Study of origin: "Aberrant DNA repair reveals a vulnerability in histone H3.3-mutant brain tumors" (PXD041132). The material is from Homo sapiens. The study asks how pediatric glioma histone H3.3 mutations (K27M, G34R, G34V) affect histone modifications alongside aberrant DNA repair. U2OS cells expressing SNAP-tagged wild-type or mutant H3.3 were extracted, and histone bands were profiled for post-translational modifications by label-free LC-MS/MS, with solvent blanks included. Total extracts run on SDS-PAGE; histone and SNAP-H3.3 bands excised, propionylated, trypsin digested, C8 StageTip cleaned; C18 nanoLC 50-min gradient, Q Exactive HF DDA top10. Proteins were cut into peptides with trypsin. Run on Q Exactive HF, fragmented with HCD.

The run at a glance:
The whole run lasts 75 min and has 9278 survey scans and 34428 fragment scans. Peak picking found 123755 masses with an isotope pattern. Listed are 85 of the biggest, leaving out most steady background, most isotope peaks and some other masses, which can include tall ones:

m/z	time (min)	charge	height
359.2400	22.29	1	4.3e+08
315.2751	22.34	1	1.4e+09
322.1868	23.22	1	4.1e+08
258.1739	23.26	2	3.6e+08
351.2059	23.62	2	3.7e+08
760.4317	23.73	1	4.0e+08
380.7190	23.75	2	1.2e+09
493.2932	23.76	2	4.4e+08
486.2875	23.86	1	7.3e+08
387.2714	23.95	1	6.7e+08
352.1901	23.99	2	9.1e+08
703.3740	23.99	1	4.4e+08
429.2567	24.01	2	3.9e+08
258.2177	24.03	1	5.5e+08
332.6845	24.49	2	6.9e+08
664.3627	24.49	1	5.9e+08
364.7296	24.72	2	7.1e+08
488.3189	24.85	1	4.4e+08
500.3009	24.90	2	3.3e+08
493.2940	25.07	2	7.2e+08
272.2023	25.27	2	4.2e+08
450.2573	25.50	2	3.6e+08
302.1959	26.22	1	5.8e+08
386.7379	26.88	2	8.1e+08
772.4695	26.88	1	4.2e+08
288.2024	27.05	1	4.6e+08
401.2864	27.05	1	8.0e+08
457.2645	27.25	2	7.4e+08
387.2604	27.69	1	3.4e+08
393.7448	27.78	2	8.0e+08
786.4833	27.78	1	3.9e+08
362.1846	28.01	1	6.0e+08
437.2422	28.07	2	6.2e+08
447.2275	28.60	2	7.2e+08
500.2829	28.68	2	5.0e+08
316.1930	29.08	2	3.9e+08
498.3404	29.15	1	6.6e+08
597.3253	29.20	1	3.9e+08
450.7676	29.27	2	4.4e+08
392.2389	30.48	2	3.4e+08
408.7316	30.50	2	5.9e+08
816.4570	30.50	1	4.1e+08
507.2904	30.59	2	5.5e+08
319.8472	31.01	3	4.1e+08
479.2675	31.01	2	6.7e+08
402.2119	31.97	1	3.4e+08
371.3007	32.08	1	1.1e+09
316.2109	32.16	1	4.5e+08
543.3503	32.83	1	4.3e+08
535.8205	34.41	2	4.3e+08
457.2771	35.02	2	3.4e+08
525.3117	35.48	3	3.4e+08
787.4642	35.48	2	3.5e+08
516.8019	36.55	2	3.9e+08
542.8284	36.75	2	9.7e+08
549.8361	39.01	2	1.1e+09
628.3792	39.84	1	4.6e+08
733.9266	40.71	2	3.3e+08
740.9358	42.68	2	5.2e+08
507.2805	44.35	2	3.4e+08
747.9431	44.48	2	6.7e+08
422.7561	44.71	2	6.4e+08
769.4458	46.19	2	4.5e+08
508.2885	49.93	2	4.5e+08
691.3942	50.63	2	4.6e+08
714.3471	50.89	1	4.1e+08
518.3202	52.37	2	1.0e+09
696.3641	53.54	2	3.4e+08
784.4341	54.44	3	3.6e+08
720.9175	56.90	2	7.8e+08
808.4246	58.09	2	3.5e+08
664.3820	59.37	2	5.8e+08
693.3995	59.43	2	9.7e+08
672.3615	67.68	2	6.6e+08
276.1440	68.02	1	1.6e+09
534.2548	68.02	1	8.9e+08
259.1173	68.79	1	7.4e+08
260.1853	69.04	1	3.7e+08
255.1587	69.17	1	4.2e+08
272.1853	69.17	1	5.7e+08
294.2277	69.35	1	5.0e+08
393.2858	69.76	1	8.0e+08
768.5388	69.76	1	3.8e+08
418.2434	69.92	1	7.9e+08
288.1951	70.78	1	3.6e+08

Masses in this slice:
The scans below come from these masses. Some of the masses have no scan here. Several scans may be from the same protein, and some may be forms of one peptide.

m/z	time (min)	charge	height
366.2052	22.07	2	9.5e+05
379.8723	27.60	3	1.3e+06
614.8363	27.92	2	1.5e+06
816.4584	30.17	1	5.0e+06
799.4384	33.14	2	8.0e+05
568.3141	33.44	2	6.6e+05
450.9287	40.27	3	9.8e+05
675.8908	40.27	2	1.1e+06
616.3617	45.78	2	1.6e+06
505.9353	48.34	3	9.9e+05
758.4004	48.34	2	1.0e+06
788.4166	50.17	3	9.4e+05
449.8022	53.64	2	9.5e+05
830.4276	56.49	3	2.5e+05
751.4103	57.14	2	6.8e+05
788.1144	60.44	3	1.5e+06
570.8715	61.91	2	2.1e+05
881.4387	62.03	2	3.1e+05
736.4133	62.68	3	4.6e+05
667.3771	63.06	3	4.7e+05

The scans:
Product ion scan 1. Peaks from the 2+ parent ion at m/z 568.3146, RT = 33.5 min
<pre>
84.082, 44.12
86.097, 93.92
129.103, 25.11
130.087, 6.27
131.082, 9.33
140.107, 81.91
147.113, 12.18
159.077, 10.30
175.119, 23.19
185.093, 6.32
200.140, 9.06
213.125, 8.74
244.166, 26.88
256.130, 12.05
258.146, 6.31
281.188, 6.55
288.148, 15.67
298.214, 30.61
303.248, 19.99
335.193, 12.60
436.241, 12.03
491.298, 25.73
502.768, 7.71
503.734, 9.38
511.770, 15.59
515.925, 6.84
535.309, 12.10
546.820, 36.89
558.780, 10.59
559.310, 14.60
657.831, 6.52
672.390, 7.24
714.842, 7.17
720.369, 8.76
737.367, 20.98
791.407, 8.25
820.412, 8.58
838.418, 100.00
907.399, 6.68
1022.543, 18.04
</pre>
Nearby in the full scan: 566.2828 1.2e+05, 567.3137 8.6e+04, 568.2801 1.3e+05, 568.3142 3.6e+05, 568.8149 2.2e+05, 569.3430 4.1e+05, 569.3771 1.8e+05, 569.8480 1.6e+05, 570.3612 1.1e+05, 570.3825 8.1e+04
Match: IK[+56.0262]TSDVTSTK
Match confidence: 0.90
Protein: Probable ATP-dependent RNA helicase DDX6 (DDX6, P26196)
Peak labels:
m/z 838.418: y8
m/z 86.097: Imm-L/I
m/z 84.082: Imm-K-NH3
m/z 298.214: b2
m/z 129.103: y1-H2O
m/z 737.367: y7
m/z 1022.543: y9
m/z 511.770: y9²⁺
m/z 559.310: parent-H2O²⁺
m/z 335.193: y3
m/z 147.113: y1
m/z 535.309: y5
m/z 436.241: y4
m/z 820.412: y8-H2O
m/z 502.768: y9-H2O²⁺
m/z 281.188: b2-NH3
m/z 130.087: y1-NH3

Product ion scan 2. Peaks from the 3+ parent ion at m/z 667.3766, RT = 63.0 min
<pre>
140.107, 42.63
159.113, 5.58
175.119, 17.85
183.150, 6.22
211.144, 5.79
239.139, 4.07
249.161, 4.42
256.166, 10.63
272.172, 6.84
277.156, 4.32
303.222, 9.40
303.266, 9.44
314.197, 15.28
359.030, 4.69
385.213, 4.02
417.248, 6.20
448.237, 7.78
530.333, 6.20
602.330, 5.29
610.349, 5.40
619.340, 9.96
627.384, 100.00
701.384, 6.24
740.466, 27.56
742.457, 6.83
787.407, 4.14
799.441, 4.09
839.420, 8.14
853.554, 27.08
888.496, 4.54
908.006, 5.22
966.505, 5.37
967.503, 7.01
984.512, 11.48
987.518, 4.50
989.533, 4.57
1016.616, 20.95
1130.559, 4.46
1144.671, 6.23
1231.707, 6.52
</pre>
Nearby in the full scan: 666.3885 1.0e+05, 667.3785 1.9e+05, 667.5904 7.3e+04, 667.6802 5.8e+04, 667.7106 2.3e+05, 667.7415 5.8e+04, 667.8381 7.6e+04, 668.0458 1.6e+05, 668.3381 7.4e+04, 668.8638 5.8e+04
Match: AK[+56.0262]NGTGK[+56.0262]SGAYLIPLLER
Match confidence: 0.90
Protein: Probable ATP-dependent RNA helicase DDX6 (DDX6, P26196)
Peak labels:
m/z 627.384: y5
m/z 740.466: y6
m/z 853.554: y7
m/z 1016.616: y8
m/z 175.119: y1
m/z 314.197: y5²⁺
m/z 984.512: b10
m/z 256.166: b2
m/z 839.420: b8-NH3
m/z 448.237: b9-H2O²⁺
m/z 1231.707: y11
m/z 1144.671: y10
m/z 183.150: internal IP-CO
m/z 530.333: y4
m/z 417.248: y3
m/z 211.144: internal IP
m/z 966.505: b10-H2O
m/z 1130.559: b11-NH3
m/z 249.161: internal YL-CO
m/z 277.156: internal YL
m/z 239.139: b2-NH3
m/z 385.213: b7²⁺

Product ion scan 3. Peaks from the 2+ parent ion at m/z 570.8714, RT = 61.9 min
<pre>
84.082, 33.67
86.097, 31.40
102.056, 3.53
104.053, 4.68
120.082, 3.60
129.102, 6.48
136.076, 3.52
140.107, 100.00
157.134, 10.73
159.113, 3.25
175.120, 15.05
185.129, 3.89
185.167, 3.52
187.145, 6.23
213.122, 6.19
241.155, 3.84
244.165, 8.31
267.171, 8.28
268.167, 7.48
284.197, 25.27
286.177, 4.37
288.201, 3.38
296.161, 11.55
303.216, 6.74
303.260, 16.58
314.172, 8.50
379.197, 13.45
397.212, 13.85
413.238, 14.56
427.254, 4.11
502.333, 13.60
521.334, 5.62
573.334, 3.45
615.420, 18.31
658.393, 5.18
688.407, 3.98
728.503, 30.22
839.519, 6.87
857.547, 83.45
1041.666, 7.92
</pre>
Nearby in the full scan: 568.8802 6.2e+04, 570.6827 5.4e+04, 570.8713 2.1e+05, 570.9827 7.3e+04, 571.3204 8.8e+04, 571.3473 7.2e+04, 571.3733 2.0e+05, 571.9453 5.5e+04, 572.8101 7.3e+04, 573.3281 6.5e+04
Match: VK[+56.0262]ELLTLIR
Match confidence: 0.90
Protein: Peroxisomal acyl-coenzyme A oxidase 1 (ACOX1, Q15067)
Peak labels:
m/z 857.547: y7
m/z 86.097: Imm-L/I
m/z 728.503: y6
m/z 284.197: b2
m/z 615.420: y5
m/z 175.120: y1
m/z 413.238: b3
m/z 502.333: y4
m/z 296.161: internal K[+56.0262]E-H2O
m/z 314.172: internal K[+56.0262]E
m/z 267.171: b2-NH3
m/z 1041.666: y8
m/z 839.519: y7-H2O
m/z 521.334: y8²⁺
m/z 286.177: internal K[+56.0262]E-CO
m/z 427.254: internal K[+56.0262]EL
m/z 102.056: Imm-E
m/z 288.201: y2

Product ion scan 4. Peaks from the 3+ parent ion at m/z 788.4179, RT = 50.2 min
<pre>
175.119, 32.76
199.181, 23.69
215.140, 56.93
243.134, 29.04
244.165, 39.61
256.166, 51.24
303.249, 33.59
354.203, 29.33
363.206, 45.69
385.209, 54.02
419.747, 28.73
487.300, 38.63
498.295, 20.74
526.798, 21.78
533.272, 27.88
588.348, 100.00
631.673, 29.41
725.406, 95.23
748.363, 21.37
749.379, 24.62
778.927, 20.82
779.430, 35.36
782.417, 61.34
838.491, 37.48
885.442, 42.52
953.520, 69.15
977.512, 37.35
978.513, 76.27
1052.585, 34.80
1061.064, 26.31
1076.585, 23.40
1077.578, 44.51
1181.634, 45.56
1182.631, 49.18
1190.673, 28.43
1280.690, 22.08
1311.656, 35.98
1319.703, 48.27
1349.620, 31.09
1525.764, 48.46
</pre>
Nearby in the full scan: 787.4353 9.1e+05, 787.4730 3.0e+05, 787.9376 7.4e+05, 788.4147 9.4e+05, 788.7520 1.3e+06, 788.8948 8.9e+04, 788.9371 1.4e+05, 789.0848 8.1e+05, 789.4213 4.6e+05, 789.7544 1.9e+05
Match: EILDSRGNPTVEVDLHTAK[+56.0262]GR
Match confidence: 0.90
Protein: Beta-enolase (ENO3, P13929)
Peak labels:
m/z 588.348: y5
m/z 725.406: y6
m/z 953.520: y8
m/z 782.417: parent-H2O³⁺
m/z 215.140: a2
m/z 256.166: internal AK[+56.0262]
m/z 1182.631: y10 iso1
m/z 1525.764: b14
m/z 363.206: y6²⁺
m/z 1181.634: y10
m/z 885.442: b8
m/z 487.300: y4
m/z 838.491: y7
m/z 1311.656: b12
m/z 1052.585: y9
m/z 175.119: y1
m/z 354.203: y6-H2O²⁺
m/z 243.134: b2
m/z 419.747: y7²⁺
m/z 533.272: b10-H2O²⁺
m/z 1061.064: y19²⁺
m/z 1280.690: y11
m/z 526.798: y9²⁺

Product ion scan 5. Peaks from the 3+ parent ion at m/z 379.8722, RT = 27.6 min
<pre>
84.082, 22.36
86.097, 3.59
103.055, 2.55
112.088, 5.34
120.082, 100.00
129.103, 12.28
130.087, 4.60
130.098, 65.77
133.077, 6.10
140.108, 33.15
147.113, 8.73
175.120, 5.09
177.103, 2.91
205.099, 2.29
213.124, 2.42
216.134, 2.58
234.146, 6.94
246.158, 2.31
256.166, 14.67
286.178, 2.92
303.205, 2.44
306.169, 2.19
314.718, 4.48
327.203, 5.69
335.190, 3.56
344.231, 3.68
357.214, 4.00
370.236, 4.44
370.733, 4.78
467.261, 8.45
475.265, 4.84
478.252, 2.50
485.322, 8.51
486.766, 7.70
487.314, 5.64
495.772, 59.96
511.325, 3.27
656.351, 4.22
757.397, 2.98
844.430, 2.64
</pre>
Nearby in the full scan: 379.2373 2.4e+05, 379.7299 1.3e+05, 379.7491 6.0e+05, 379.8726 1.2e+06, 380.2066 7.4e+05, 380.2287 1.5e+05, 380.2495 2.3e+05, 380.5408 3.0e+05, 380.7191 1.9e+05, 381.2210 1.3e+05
Match: FGSRNGK[+56.0262]TSK
Match confidence: 0.80
Protein: Peptidyl-prolyl cis-trans isomerase A (PPIA, P62937), if the peptide is right
Peak labels:
m/z 120.082: Imm-F
m/z 495.772: y9²⁺
m/z 84.082: Imm-K-NH3
m/z 129.103: y1-H2O
m/z 147.113: y1
m/z 467.261: y8²⁺
m/z 486.766: y9-H2O²⁺
m/z 234.146: y2
m/z 112.088: Imm-R-NH3
m/z 130.087: y1-NH3
m/z 335.190: y3
m/z 286.178: internal K[+56.0262]T
m/z 177.103: a2
m/z 216.134: y2-H2O
m/z 205.099: b2

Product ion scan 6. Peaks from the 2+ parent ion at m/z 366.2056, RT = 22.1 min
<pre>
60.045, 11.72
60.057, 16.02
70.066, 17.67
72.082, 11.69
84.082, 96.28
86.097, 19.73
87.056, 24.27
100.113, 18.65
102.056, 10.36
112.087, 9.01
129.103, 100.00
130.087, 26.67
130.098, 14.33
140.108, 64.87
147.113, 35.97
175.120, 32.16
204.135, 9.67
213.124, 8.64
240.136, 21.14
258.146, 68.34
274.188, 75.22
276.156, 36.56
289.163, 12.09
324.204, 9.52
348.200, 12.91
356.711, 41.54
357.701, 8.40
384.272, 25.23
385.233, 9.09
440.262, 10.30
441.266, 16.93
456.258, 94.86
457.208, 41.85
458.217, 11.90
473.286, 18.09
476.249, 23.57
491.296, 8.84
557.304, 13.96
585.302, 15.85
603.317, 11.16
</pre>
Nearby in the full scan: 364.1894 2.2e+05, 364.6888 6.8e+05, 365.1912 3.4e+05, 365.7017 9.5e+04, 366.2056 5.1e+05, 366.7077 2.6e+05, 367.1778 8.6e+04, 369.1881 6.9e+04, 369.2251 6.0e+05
Match: AK[+56.0262]NGTGK
Match confidence: 0.35
Lower-ranked matches: KGAAQEK (0.10)
Protein: Probable ATP-dependent RNA helicase DDX6 (DDX6, P26196), if the peptide is right
Peak labels (first sequence):
m/z 129.103: y1-H2O
m/z 84.082: Imm-K-NH3
m/z 147.113: y1
m/z 130.087: y1-NH3
m/z 87.056: Imm-N
m/z 476.249: y5
m/z 585.302: b6
m/z 557.304: a6
m/z 204.135: y2

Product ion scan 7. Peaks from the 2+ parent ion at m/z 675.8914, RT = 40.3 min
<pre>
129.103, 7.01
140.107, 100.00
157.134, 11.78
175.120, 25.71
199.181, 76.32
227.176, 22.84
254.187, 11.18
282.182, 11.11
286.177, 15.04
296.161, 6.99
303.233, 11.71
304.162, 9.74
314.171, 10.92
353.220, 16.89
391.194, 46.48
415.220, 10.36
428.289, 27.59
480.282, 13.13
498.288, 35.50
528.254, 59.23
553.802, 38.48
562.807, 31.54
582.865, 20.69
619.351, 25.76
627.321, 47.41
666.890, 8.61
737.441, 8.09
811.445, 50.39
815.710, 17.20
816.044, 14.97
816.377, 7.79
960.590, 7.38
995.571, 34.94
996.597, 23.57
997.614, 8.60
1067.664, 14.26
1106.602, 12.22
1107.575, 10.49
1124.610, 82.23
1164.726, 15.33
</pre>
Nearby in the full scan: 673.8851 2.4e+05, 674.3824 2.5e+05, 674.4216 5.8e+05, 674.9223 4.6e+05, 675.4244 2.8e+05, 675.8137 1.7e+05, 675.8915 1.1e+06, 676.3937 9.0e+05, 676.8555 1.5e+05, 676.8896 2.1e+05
Match: LIEK[+56.0262]K[+56.0262]VHSER
Match confidence: 0.90
Protein: Serine/threonine-protein kinase VRK2 (VRK2, Q86Y07)
Peak labels:
m/z 1124.610: y8
m/z 199.181: a2
m/z 528.254: y4
m/z 811.445: y6
m/z 627.321: y5
m/z 391.194: y3
m/z 553.802: y8-H2O²⁺
m/z 498.288: y7²⁺
m/z 995.571: y7
m/z 562.807: y8²⁺
m/z 619.351: y9²⁺
m/z 175.120: y1
m/z 227.176: b2
m/z 286.177: internal EK[+56.0262]-CO
m/z 1106.602: y8-H2O
m/z 314.171: internal EK[+56.0262]
m/z 1107.575: y8-NH3
m/z 304.162: y2
m/z 666.890: parent-H2O²⁺
m/z 960.590: b7
m/z 296.161: internal EK[+56.0262]-H2O

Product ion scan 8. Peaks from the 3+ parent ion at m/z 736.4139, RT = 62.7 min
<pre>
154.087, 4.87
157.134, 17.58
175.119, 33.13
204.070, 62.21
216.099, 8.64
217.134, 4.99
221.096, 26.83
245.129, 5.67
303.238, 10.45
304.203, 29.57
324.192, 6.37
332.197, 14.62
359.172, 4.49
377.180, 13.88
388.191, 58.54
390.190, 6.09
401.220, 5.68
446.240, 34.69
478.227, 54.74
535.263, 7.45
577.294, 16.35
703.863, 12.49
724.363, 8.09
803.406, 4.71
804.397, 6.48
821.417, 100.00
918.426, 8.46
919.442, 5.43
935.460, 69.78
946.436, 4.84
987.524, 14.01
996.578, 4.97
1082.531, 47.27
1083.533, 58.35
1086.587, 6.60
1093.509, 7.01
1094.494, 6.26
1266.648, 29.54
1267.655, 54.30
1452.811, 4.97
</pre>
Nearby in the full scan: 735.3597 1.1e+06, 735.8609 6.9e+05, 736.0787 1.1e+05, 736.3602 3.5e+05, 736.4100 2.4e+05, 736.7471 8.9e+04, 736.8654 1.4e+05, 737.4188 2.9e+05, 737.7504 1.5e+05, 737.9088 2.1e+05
Match: SQAPGISLPGVLVGNK[+56.0262]TDLAGR picked at isotope +1
Match confidence: 0.40
Protein: Intraflagellar transport protein 27 homolog (IFT27, Q9BW83), if the peptide is right
Peak labels:
m/z 175.119: y1
m/z 987.524: y9
m/z 216.099: b2
m/z 1086.587: y10
m/z 1452.811: y14

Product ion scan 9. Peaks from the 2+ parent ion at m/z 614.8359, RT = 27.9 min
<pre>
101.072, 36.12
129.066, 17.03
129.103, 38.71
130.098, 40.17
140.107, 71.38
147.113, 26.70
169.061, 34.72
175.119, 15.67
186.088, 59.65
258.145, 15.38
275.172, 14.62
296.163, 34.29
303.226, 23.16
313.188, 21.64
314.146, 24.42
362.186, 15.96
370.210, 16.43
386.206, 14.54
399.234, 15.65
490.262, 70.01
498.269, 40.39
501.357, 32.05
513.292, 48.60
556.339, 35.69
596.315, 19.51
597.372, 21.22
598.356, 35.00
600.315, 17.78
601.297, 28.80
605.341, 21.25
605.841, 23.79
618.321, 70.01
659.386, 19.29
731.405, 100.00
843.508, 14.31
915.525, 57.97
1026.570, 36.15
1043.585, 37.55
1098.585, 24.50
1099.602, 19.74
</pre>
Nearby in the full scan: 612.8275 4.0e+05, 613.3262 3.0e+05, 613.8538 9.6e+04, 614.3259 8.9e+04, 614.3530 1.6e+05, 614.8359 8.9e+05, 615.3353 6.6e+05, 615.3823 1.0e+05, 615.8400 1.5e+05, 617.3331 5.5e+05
Match: GQQK[+56.0262]IQSQQK
Match confidence: 0.90
Protein: Zinc finger protein 706 (ZNF706, Q9Y5V0)
Peak labels:
m/z 731.405: y6
m/z 490.262: y4
m/z 618.321: y5
m/z 186.088: b2
m/z 915.525: y7
m/z 513.292: y8-H2O²⁺
m/z 498.269: b4
m/z 129.103: y1-H2O
m/z 1043.585: y8
m/z 101.072: Imm-Q
m/z 169.061: b2-NH3
m/z 601.297: y5-NH3
m/z 147.113: y1
m/z 314.146: b3
m/z 313.188: internal QK[+56.0262]
m/z 600.315: y5-H2O
m/z 370.210: b6²⁺
m/z 258.145: y2-NH3
m/z 275.172: y2
m/z 386.206: y3-NH3

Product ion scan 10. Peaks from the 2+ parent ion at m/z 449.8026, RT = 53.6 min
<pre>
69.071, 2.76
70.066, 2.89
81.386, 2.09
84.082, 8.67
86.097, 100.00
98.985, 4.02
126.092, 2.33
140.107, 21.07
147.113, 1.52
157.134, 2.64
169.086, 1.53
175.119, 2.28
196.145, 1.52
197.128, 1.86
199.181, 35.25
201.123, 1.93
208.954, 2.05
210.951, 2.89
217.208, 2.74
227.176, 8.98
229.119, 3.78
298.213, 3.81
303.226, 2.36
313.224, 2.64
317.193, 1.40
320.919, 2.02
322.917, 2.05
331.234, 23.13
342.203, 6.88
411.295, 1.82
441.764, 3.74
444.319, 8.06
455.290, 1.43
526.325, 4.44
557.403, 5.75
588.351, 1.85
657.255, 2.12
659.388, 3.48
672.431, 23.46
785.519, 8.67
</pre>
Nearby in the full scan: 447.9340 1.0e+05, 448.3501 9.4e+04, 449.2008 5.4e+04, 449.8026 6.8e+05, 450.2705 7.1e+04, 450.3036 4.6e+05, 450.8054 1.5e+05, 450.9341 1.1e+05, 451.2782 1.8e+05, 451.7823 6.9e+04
Match: ILDLIK[+56.0262]K
Match confidence: 0.85
Protein: Probable ATP-dependent RNA helicase DDX6 (DDX6, P26196) (or a close relative)
Peak labels:
m/z 86.097: Imm-L/I
m/z 199.181: a2
m/z 672.431: y5
m/z 331.234: y2
m/z 227.176: b2
m/z 84.082: Imm-K-NH3
m/z 785.519: y6
m/z 444.319: y3
m/z 342.203: b3
m/z 557.403: y4
m/z 526.325: internal DLIK[+56.0262]
m/z 298.213: internal IK[+56.0262]
m/z 229.119: internal LD
m/z 313.224: y2-H2O
m/z 201.123: internal LD-CO
m/z 411.295: internal LIK[+56.0262]
m/z 147.113: y1
m/z 455.290: b4

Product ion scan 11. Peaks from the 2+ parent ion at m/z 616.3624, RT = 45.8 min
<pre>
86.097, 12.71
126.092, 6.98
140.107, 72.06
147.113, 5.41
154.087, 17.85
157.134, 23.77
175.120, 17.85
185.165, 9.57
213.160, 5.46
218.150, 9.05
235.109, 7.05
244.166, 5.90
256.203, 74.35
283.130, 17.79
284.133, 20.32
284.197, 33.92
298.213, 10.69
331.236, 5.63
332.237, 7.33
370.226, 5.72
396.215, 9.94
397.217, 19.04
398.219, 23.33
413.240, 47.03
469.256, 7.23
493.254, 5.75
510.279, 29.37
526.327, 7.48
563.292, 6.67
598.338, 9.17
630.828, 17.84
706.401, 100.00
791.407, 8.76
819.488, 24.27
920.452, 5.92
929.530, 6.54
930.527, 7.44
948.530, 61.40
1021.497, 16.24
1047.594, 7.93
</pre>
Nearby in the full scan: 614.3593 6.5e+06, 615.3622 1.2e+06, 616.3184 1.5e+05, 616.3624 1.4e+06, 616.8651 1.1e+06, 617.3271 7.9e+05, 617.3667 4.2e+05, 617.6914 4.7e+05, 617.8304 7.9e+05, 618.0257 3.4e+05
Match: K[+56.0262]VELPVPTHR
Match confidence: 0.90
Protein: Large ribosomal subunit protein uL4m (MRPL4, Q9BYD3)
Peak labels:
m/z 706.401: y6
m/z 256.203: a2
m/z 948.530: y8
m/z 413.240: b3
m/z 284.197: b2
m/z 510.279: y4
m/z 157.134: a1
m/z 175.120: y1
m/z 86.097: Imm-L/I
m/z 396.215: b3-NH3
m/z 1047.594: y9
m/z 526.327: b4
m/z 930.527: y8-H2O
m/z 493.254: y4-NH3

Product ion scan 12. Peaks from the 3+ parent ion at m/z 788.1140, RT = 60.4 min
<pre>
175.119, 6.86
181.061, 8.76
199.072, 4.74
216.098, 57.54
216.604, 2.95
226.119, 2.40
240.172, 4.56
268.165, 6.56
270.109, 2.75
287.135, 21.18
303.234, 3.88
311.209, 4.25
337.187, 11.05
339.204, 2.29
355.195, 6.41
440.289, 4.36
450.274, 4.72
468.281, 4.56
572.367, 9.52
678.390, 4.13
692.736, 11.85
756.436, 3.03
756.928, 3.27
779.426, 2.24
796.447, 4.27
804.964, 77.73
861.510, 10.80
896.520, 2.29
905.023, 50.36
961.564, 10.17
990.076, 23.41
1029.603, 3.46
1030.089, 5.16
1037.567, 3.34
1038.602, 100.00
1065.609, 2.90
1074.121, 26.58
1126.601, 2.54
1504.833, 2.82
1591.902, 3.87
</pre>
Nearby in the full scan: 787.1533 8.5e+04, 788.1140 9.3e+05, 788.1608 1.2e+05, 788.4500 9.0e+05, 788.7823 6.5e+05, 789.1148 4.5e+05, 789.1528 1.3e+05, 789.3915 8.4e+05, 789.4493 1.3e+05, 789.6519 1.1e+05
Match: SQAPGISLPGVLVGNK[+56.0262]TDLAGRR
Match confidence: 0.85
Protein: Intraflagellar transport protein 27 homolog (IFT27, Q9BW83)
Peak labels:
m/z 1038.602: y20²⁺
m/z 804.964: y15²⁺
m/z 216.098: b2
m/z 905.023: y17²⁺
m/z 1074.121: y21²⁺
m/z 990.076: y19²⁺
m/z 287.135: b3
m/z 692.736: y20³⁺
m/z 861.510: y16²⁺
m/z 961.564: y18²⁺
m/z 572.367: y5
m/z 175.119: y1
m/z 268.165: internal PGI
m/z 355.195: internal PGIS
m/z 1030.089: y20-NH3²⁺
m/z 199.072: b2-NH3
m/z 468.281: internal PGISL
m/z 796.447: y15-NH3²⁺
m/z 678.390: y12²⁺
m/z 1591.902: y15-NH3
m/z 1029.603: y20-H2O²⁺
m/z 756.436: y14²⁺
m/z 1065.609: y21-NH3²⁺
m/z 270.109: b3-NH3
m/z 1126.601: y10-NH3
m/z 226.119: internal APG
m/z 339.204: internal APGI

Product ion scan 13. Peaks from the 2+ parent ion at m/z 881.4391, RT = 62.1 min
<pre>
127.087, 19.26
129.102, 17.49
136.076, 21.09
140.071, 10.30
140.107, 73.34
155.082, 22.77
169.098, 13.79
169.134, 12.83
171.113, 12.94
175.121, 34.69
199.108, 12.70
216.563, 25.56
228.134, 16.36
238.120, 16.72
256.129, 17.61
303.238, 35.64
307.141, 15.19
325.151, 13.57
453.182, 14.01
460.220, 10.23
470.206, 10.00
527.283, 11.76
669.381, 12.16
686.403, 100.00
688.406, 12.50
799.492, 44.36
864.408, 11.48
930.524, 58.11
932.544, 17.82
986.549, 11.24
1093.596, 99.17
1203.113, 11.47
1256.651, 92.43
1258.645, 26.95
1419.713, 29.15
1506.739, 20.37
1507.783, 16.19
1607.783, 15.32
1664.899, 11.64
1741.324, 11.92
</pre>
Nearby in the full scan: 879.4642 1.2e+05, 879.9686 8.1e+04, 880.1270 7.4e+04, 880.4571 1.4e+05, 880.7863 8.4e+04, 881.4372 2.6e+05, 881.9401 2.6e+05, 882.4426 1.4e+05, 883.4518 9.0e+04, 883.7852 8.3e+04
Match: GPTSYYYMLPMK[+56.0262]VR
Match confidence: 0.90
Protein: Large ribosomal subunit protein uL4m (MRPL4, Q9BYD3)
Peak labels:
m/z 686.403: y5
m/z 1093.596: y8
m/z 1256.651: y9
m/z 930.524: y7
m/z 799.492: y6
m/z 175.121: y1
m/z 1419.713: y10
m/z 155.082: b2
m/z 136.076: Imm-Y
m/z 1506.739: y11
m/z 127.087: a2
m/z 256.129: b3
m/z 238.120: b3-H2O
m/z 228.134: a3
m/z 1607.783: y12
m/z 325.151: b4-H2O
m/z 171.113: internal PT-CO
m/z 199.108: internal PT
m/z 669.381: y5-NH3

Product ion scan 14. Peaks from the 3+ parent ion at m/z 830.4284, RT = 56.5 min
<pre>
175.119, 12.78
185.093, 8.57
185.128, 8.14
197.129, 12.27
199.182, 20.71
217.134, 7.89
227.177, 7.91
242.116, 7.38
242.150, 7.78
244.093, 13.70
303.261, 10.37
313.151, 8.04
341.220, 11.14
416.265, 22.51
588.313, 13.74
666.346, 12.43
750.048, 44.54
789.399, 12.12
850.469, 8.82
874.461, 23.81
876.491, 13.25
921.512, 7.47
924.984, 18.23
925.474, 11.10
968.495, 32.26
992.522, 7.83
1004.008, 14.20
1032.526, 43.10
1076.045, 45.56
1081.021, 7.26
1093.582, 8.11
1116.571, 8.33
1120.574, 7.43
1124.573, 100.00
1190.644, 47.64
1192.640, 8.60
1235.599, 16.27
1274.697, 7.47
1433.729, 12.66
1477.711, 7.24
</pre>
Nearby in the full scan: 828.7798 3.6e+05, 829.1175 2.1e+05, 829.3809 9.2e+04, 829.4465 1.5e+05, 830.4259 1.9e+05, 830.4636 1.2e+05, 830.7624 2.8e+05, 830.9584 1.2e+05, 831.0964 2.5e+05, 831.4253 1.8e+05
Match: AAVPSGASTGIYEALELRDGDK[+56.0262]GR
Match confidence: 0.40
Protein: Beta-enolase (ENO3, P13929), if the peptide is right
Peak labels:
m/z 1124.573: y21²⁺
m/z 1076.045: y20²⁺
m/z 750.048: y21³⁺
m/z 1032.526: y19²⁺
m/z 968.495: y17²⁺
m/z 874.461: y15²⁺
m/z 416.265: y3
m/z 924.984: y16²⁺
m/z 1004.008: y18²⁺
m/z 588.313: y5
m/z 175.119: y1
m/z 197.129: internal VP
m/z 789.399: y13²⁺
m/z 185.093: internal PS
m/z 185.128: internal AL
m/z 313.151: internal PSGA
m/z 242.150: b3
m/z 1120.574: b22-H2O²⁺
m/z 242.116: internal PSG

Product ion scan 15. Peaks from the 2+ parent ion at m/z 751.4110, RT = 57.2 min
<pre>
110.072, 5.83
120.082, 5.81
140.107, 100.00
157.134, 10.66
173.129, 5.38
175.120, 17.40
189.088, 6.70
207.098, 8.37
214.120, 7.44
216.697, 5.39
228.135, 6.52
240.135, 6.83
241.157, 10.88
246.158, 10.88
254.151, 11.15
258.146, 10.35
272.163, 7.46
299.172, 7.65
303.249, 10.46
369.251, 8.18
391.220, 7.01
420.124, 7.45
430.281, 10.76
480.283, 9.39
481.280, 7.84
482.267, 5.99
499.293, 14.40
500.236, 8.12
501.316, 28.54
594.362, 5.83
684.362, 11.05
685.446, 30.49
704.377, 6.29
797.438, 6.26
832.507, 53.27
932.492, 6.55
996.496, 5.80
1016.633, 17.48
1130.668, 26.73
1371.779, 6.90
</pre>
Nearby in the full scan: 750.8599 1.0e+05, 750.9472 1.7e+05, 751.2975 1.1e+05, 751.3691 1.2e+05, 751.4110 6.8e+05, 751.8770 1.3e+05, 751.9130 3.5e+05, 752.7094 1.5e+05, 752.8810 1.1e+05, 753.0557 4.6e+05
Match: ATVNLLGEEK[+56.0262]K[+56.0262]ST
Match confidence: 0.40
Protein: Receptor expression-enhancing protein 5 (REEP5, Q00765), if the peptide is right
Peak labels:
m/z 499.293: b5
m/z 254.151: b3-H2O
m/z 207.098: y2
m/z 481.280: b5-H2O
m/z 272.163: b3
m/z 391.220: y3
m/z 189.088: y2-H2O
m/z 704.377: y5
m/z 482.267: b5-NH3
m/z 594.362: b6-H2O

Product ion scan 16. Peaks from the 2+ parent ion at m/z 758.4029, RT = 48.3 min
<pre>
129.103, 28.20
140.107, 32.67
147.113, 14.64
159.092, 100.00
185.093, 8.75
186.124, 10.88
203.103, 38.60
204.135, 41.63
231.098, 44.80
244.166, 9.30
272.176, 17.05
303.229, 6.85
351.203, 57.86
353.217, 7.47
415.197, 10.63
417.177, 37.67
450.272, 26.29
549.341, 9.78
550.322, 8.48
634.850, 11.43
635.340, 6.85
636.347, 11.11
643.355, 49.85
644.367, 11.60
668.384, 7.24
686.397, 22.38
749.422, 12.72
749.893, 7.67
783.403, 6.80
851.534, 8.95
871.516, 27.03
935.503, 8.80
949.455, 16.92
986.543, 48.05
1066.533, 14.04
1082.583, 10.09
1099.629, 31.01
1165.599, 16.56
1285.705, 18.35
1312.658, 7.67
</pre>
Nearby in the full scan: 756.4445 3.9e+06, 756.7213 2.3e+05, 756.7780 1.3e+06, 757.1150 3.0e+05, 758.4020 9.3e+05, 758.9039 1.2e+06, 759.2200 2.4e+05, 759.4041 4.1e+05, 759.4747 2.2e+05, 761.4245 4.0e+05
Match: TEWLDGKHVVFGK
Match confidence: 0.99
Protein: Peptidyl-prolyl cis-trans isomerase A (PPIA, P62937)
Peak labels:
m/z 159.092: Imm-W
m/z 351.203: y3
m/z 643.355: y11²⁺
m/z 986.543: y9
m/z 231.098: b2
m/z 204.135: y2
m/z 203.103: a2
m/z 417.177: b3
m/z 1099.629: y10
m/z 129.103: y1-H2O
m/z 871.516: y8
m/z 450.272: y4
m/z 686.397: y6
m/z 1285.705: y11
m/z 949.455: b8-H2O
m/z 1165.599: b10
m/z 147.113: y1
m/z 1066.533: b9
m/z 634.850: y11-NH3²⁺
m/z 186.124: y2-H2O
m/z 415.197: internal WLD
m/z 549.341: y5
m/z 550.322: y10²⁺
m/z 749.893: parent-NH3²⁺

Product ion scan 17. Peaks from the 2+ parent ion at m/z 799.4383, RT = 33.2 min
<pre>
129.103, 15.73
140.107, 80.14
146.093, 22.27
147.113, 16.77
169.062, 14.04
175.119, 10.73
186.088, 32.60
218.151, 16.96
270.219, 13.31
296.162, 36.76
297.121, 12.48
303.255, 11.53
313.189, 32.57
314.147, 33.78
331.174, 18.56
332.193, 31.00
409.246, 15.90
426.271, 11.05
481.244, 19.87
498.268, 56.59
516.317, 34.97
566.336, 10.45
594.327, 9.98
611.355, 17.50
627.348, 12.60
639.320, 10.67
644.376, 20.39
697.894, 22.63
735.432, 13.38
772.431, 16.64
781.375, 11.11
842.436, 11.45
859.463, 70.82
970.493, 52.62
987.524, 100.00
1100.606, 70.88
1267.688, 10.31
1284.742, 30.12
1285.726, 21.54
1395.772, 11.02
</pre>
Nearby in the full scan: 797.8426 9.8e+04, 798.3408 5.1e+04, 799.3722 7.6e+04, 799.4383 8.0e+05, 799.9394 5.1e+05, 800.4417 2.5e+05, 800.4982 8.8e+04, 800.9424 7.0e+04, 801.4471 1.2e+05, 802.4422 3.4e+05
Relative to scan 9, this peptide measures about 369.20 Da heavier. Recurring here: that scan's b2, b3, b4 and y1. Moved by the same mass: that scan's y2 to 644.376 (y5 here), y4 to 859.463 (y7 here), y5 to 987.524 (y8 here), y6 to 1100.606 (y9 here), y7 to 1284.742 (y10 here).
Match: GQQK[+56.0262]IQSQQK[+56.0262]NAK
Match confidence: 0.90
Protein: Zinc finger protein 706 (ZNF706, Q9Y5V0)
Peak labels:
m/z 987.524: y8
m/z 1100.606: y9
m/z 859.463: y7
m/z 498.268: b4
m/z 970.493: y8-NH3
m/z 516.317: y4
m/z 314.147: b3
m/z 186.088: b2
m/z 313.189: internal QK[+56.0262]
m/z 332.193: y3
m/z 1284.742: y10
m/z 697.894: y11-H2O²⁺
m/z 644.376: y5
m/z 481.244: b4-NH3
m/z 611.355: b5
m/z 218.151: y2
m/z 147.113: y1
m/z 772.431: y6
m/z 129.103: y1-H2O
m/z 169.062: b2-NH3
m/z 627.348: y5-NH3
m/z 297.121: b3-NH3
m/z 842.436: y7-NH3
m/z 426.271: internal QK[+56.0262]I
m/z 1395.772: y11-NH3
m/z 1267.688: y10-NH3
m/z 594.327: b5-NH3

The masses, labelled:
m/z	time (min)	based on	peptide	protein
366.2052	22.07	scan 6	AK[+56.0262]NGTGK (only a guess)	DDX6, if the peptide is right
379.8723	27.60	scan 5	FGSRNGK[+56.0262]TSK (uncertain)	PPIA, if the peptide is right
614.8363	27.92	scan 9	GQQK[+56.0262]IQSQQK	ZNF706
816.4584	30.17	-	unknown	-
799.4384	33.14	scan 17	GQQK[+56.0262]IQSQQK[+56.0262]NAK	ZNF706
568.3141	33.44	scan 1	IK[+56.0262]TSDVTSTK	DDX6
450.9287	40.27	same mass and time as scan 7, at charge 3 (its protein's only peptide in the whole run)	LIEK[+56.0262]K[+56.0262]VHSER	VRK2 (rests on one peptide)
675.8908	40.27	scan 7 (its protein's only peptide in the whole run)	LIEK[+56.0262]K[+56.0262]VHSER	VRK2 (rests on one peptide)
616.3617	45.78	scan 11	K[+56.0262]VELPVPTHR	MRPL4
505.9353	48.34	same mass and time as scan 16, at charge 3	TEWLDGKHVVFGK	PPIA
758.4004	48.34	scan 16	TEWLDGKHVVFGK	PPIA
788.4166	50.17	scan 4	EILDSRGNPTVEVDLHTAK[+56.0262]GR	ENO3
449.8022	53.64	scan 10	ILDLIK[+56.0262]K	DDX6 (or a close relative)
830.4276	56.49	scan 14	AAVPSGASTGIYEALELRDGDK[+56.0262]GR (only a guess)	ENO3, if the peptide is right
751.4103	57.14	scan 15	ATVNLLGEEK[+56.0262]K[+56.0262]ST (only a guess)	REEP5, if the peptide is right
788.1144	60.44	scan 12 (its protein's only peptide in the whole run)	SQAPGISLPGVLVGNK[+56.0262]TDLAGRR	IFT27 (rests on one peptide)
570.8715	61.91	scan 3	VK[+56.0262]ELLTLIR	ACOX1
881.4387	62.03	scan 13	GPTSYYYMLPMK[+56.0262]VR	MRPL4
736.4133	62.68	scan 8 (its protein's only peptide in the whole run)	SQAPGISLPGVLVGNK[+56.0262]TDLAGR picked at isotope +1 (only a guess)	IFT27, if the peptide is right (rests on one peptide)
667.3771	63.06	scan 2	AK[+56.0262]NGTGK[+56.0262]SGAYLIPLLER	DDX6

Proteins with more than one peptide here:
- Scans 1, 2 and 10: 3 peptides of Probable ATP-dependent RNA helicase DDX6 (DDX6, P26196). These scans cover residues 85-94, 140-157 and 226-232 of its 483 residues. 1 of the peptides could also come from a close relative. Scan 6 may belong here too.
- Scans 9 and 17: 2 peptides of Zinc finger protein 706 (ZNF706, Q9Y5V0). These scans cover residues 4-16 of its 76 residues.
- Scans 11 and 13: 2 peptides of Large ribosomal subunit protein uL4m (MRPL4, Q9BYD3). These scans cover residues 50-59 and 157-170 of its 311 residues.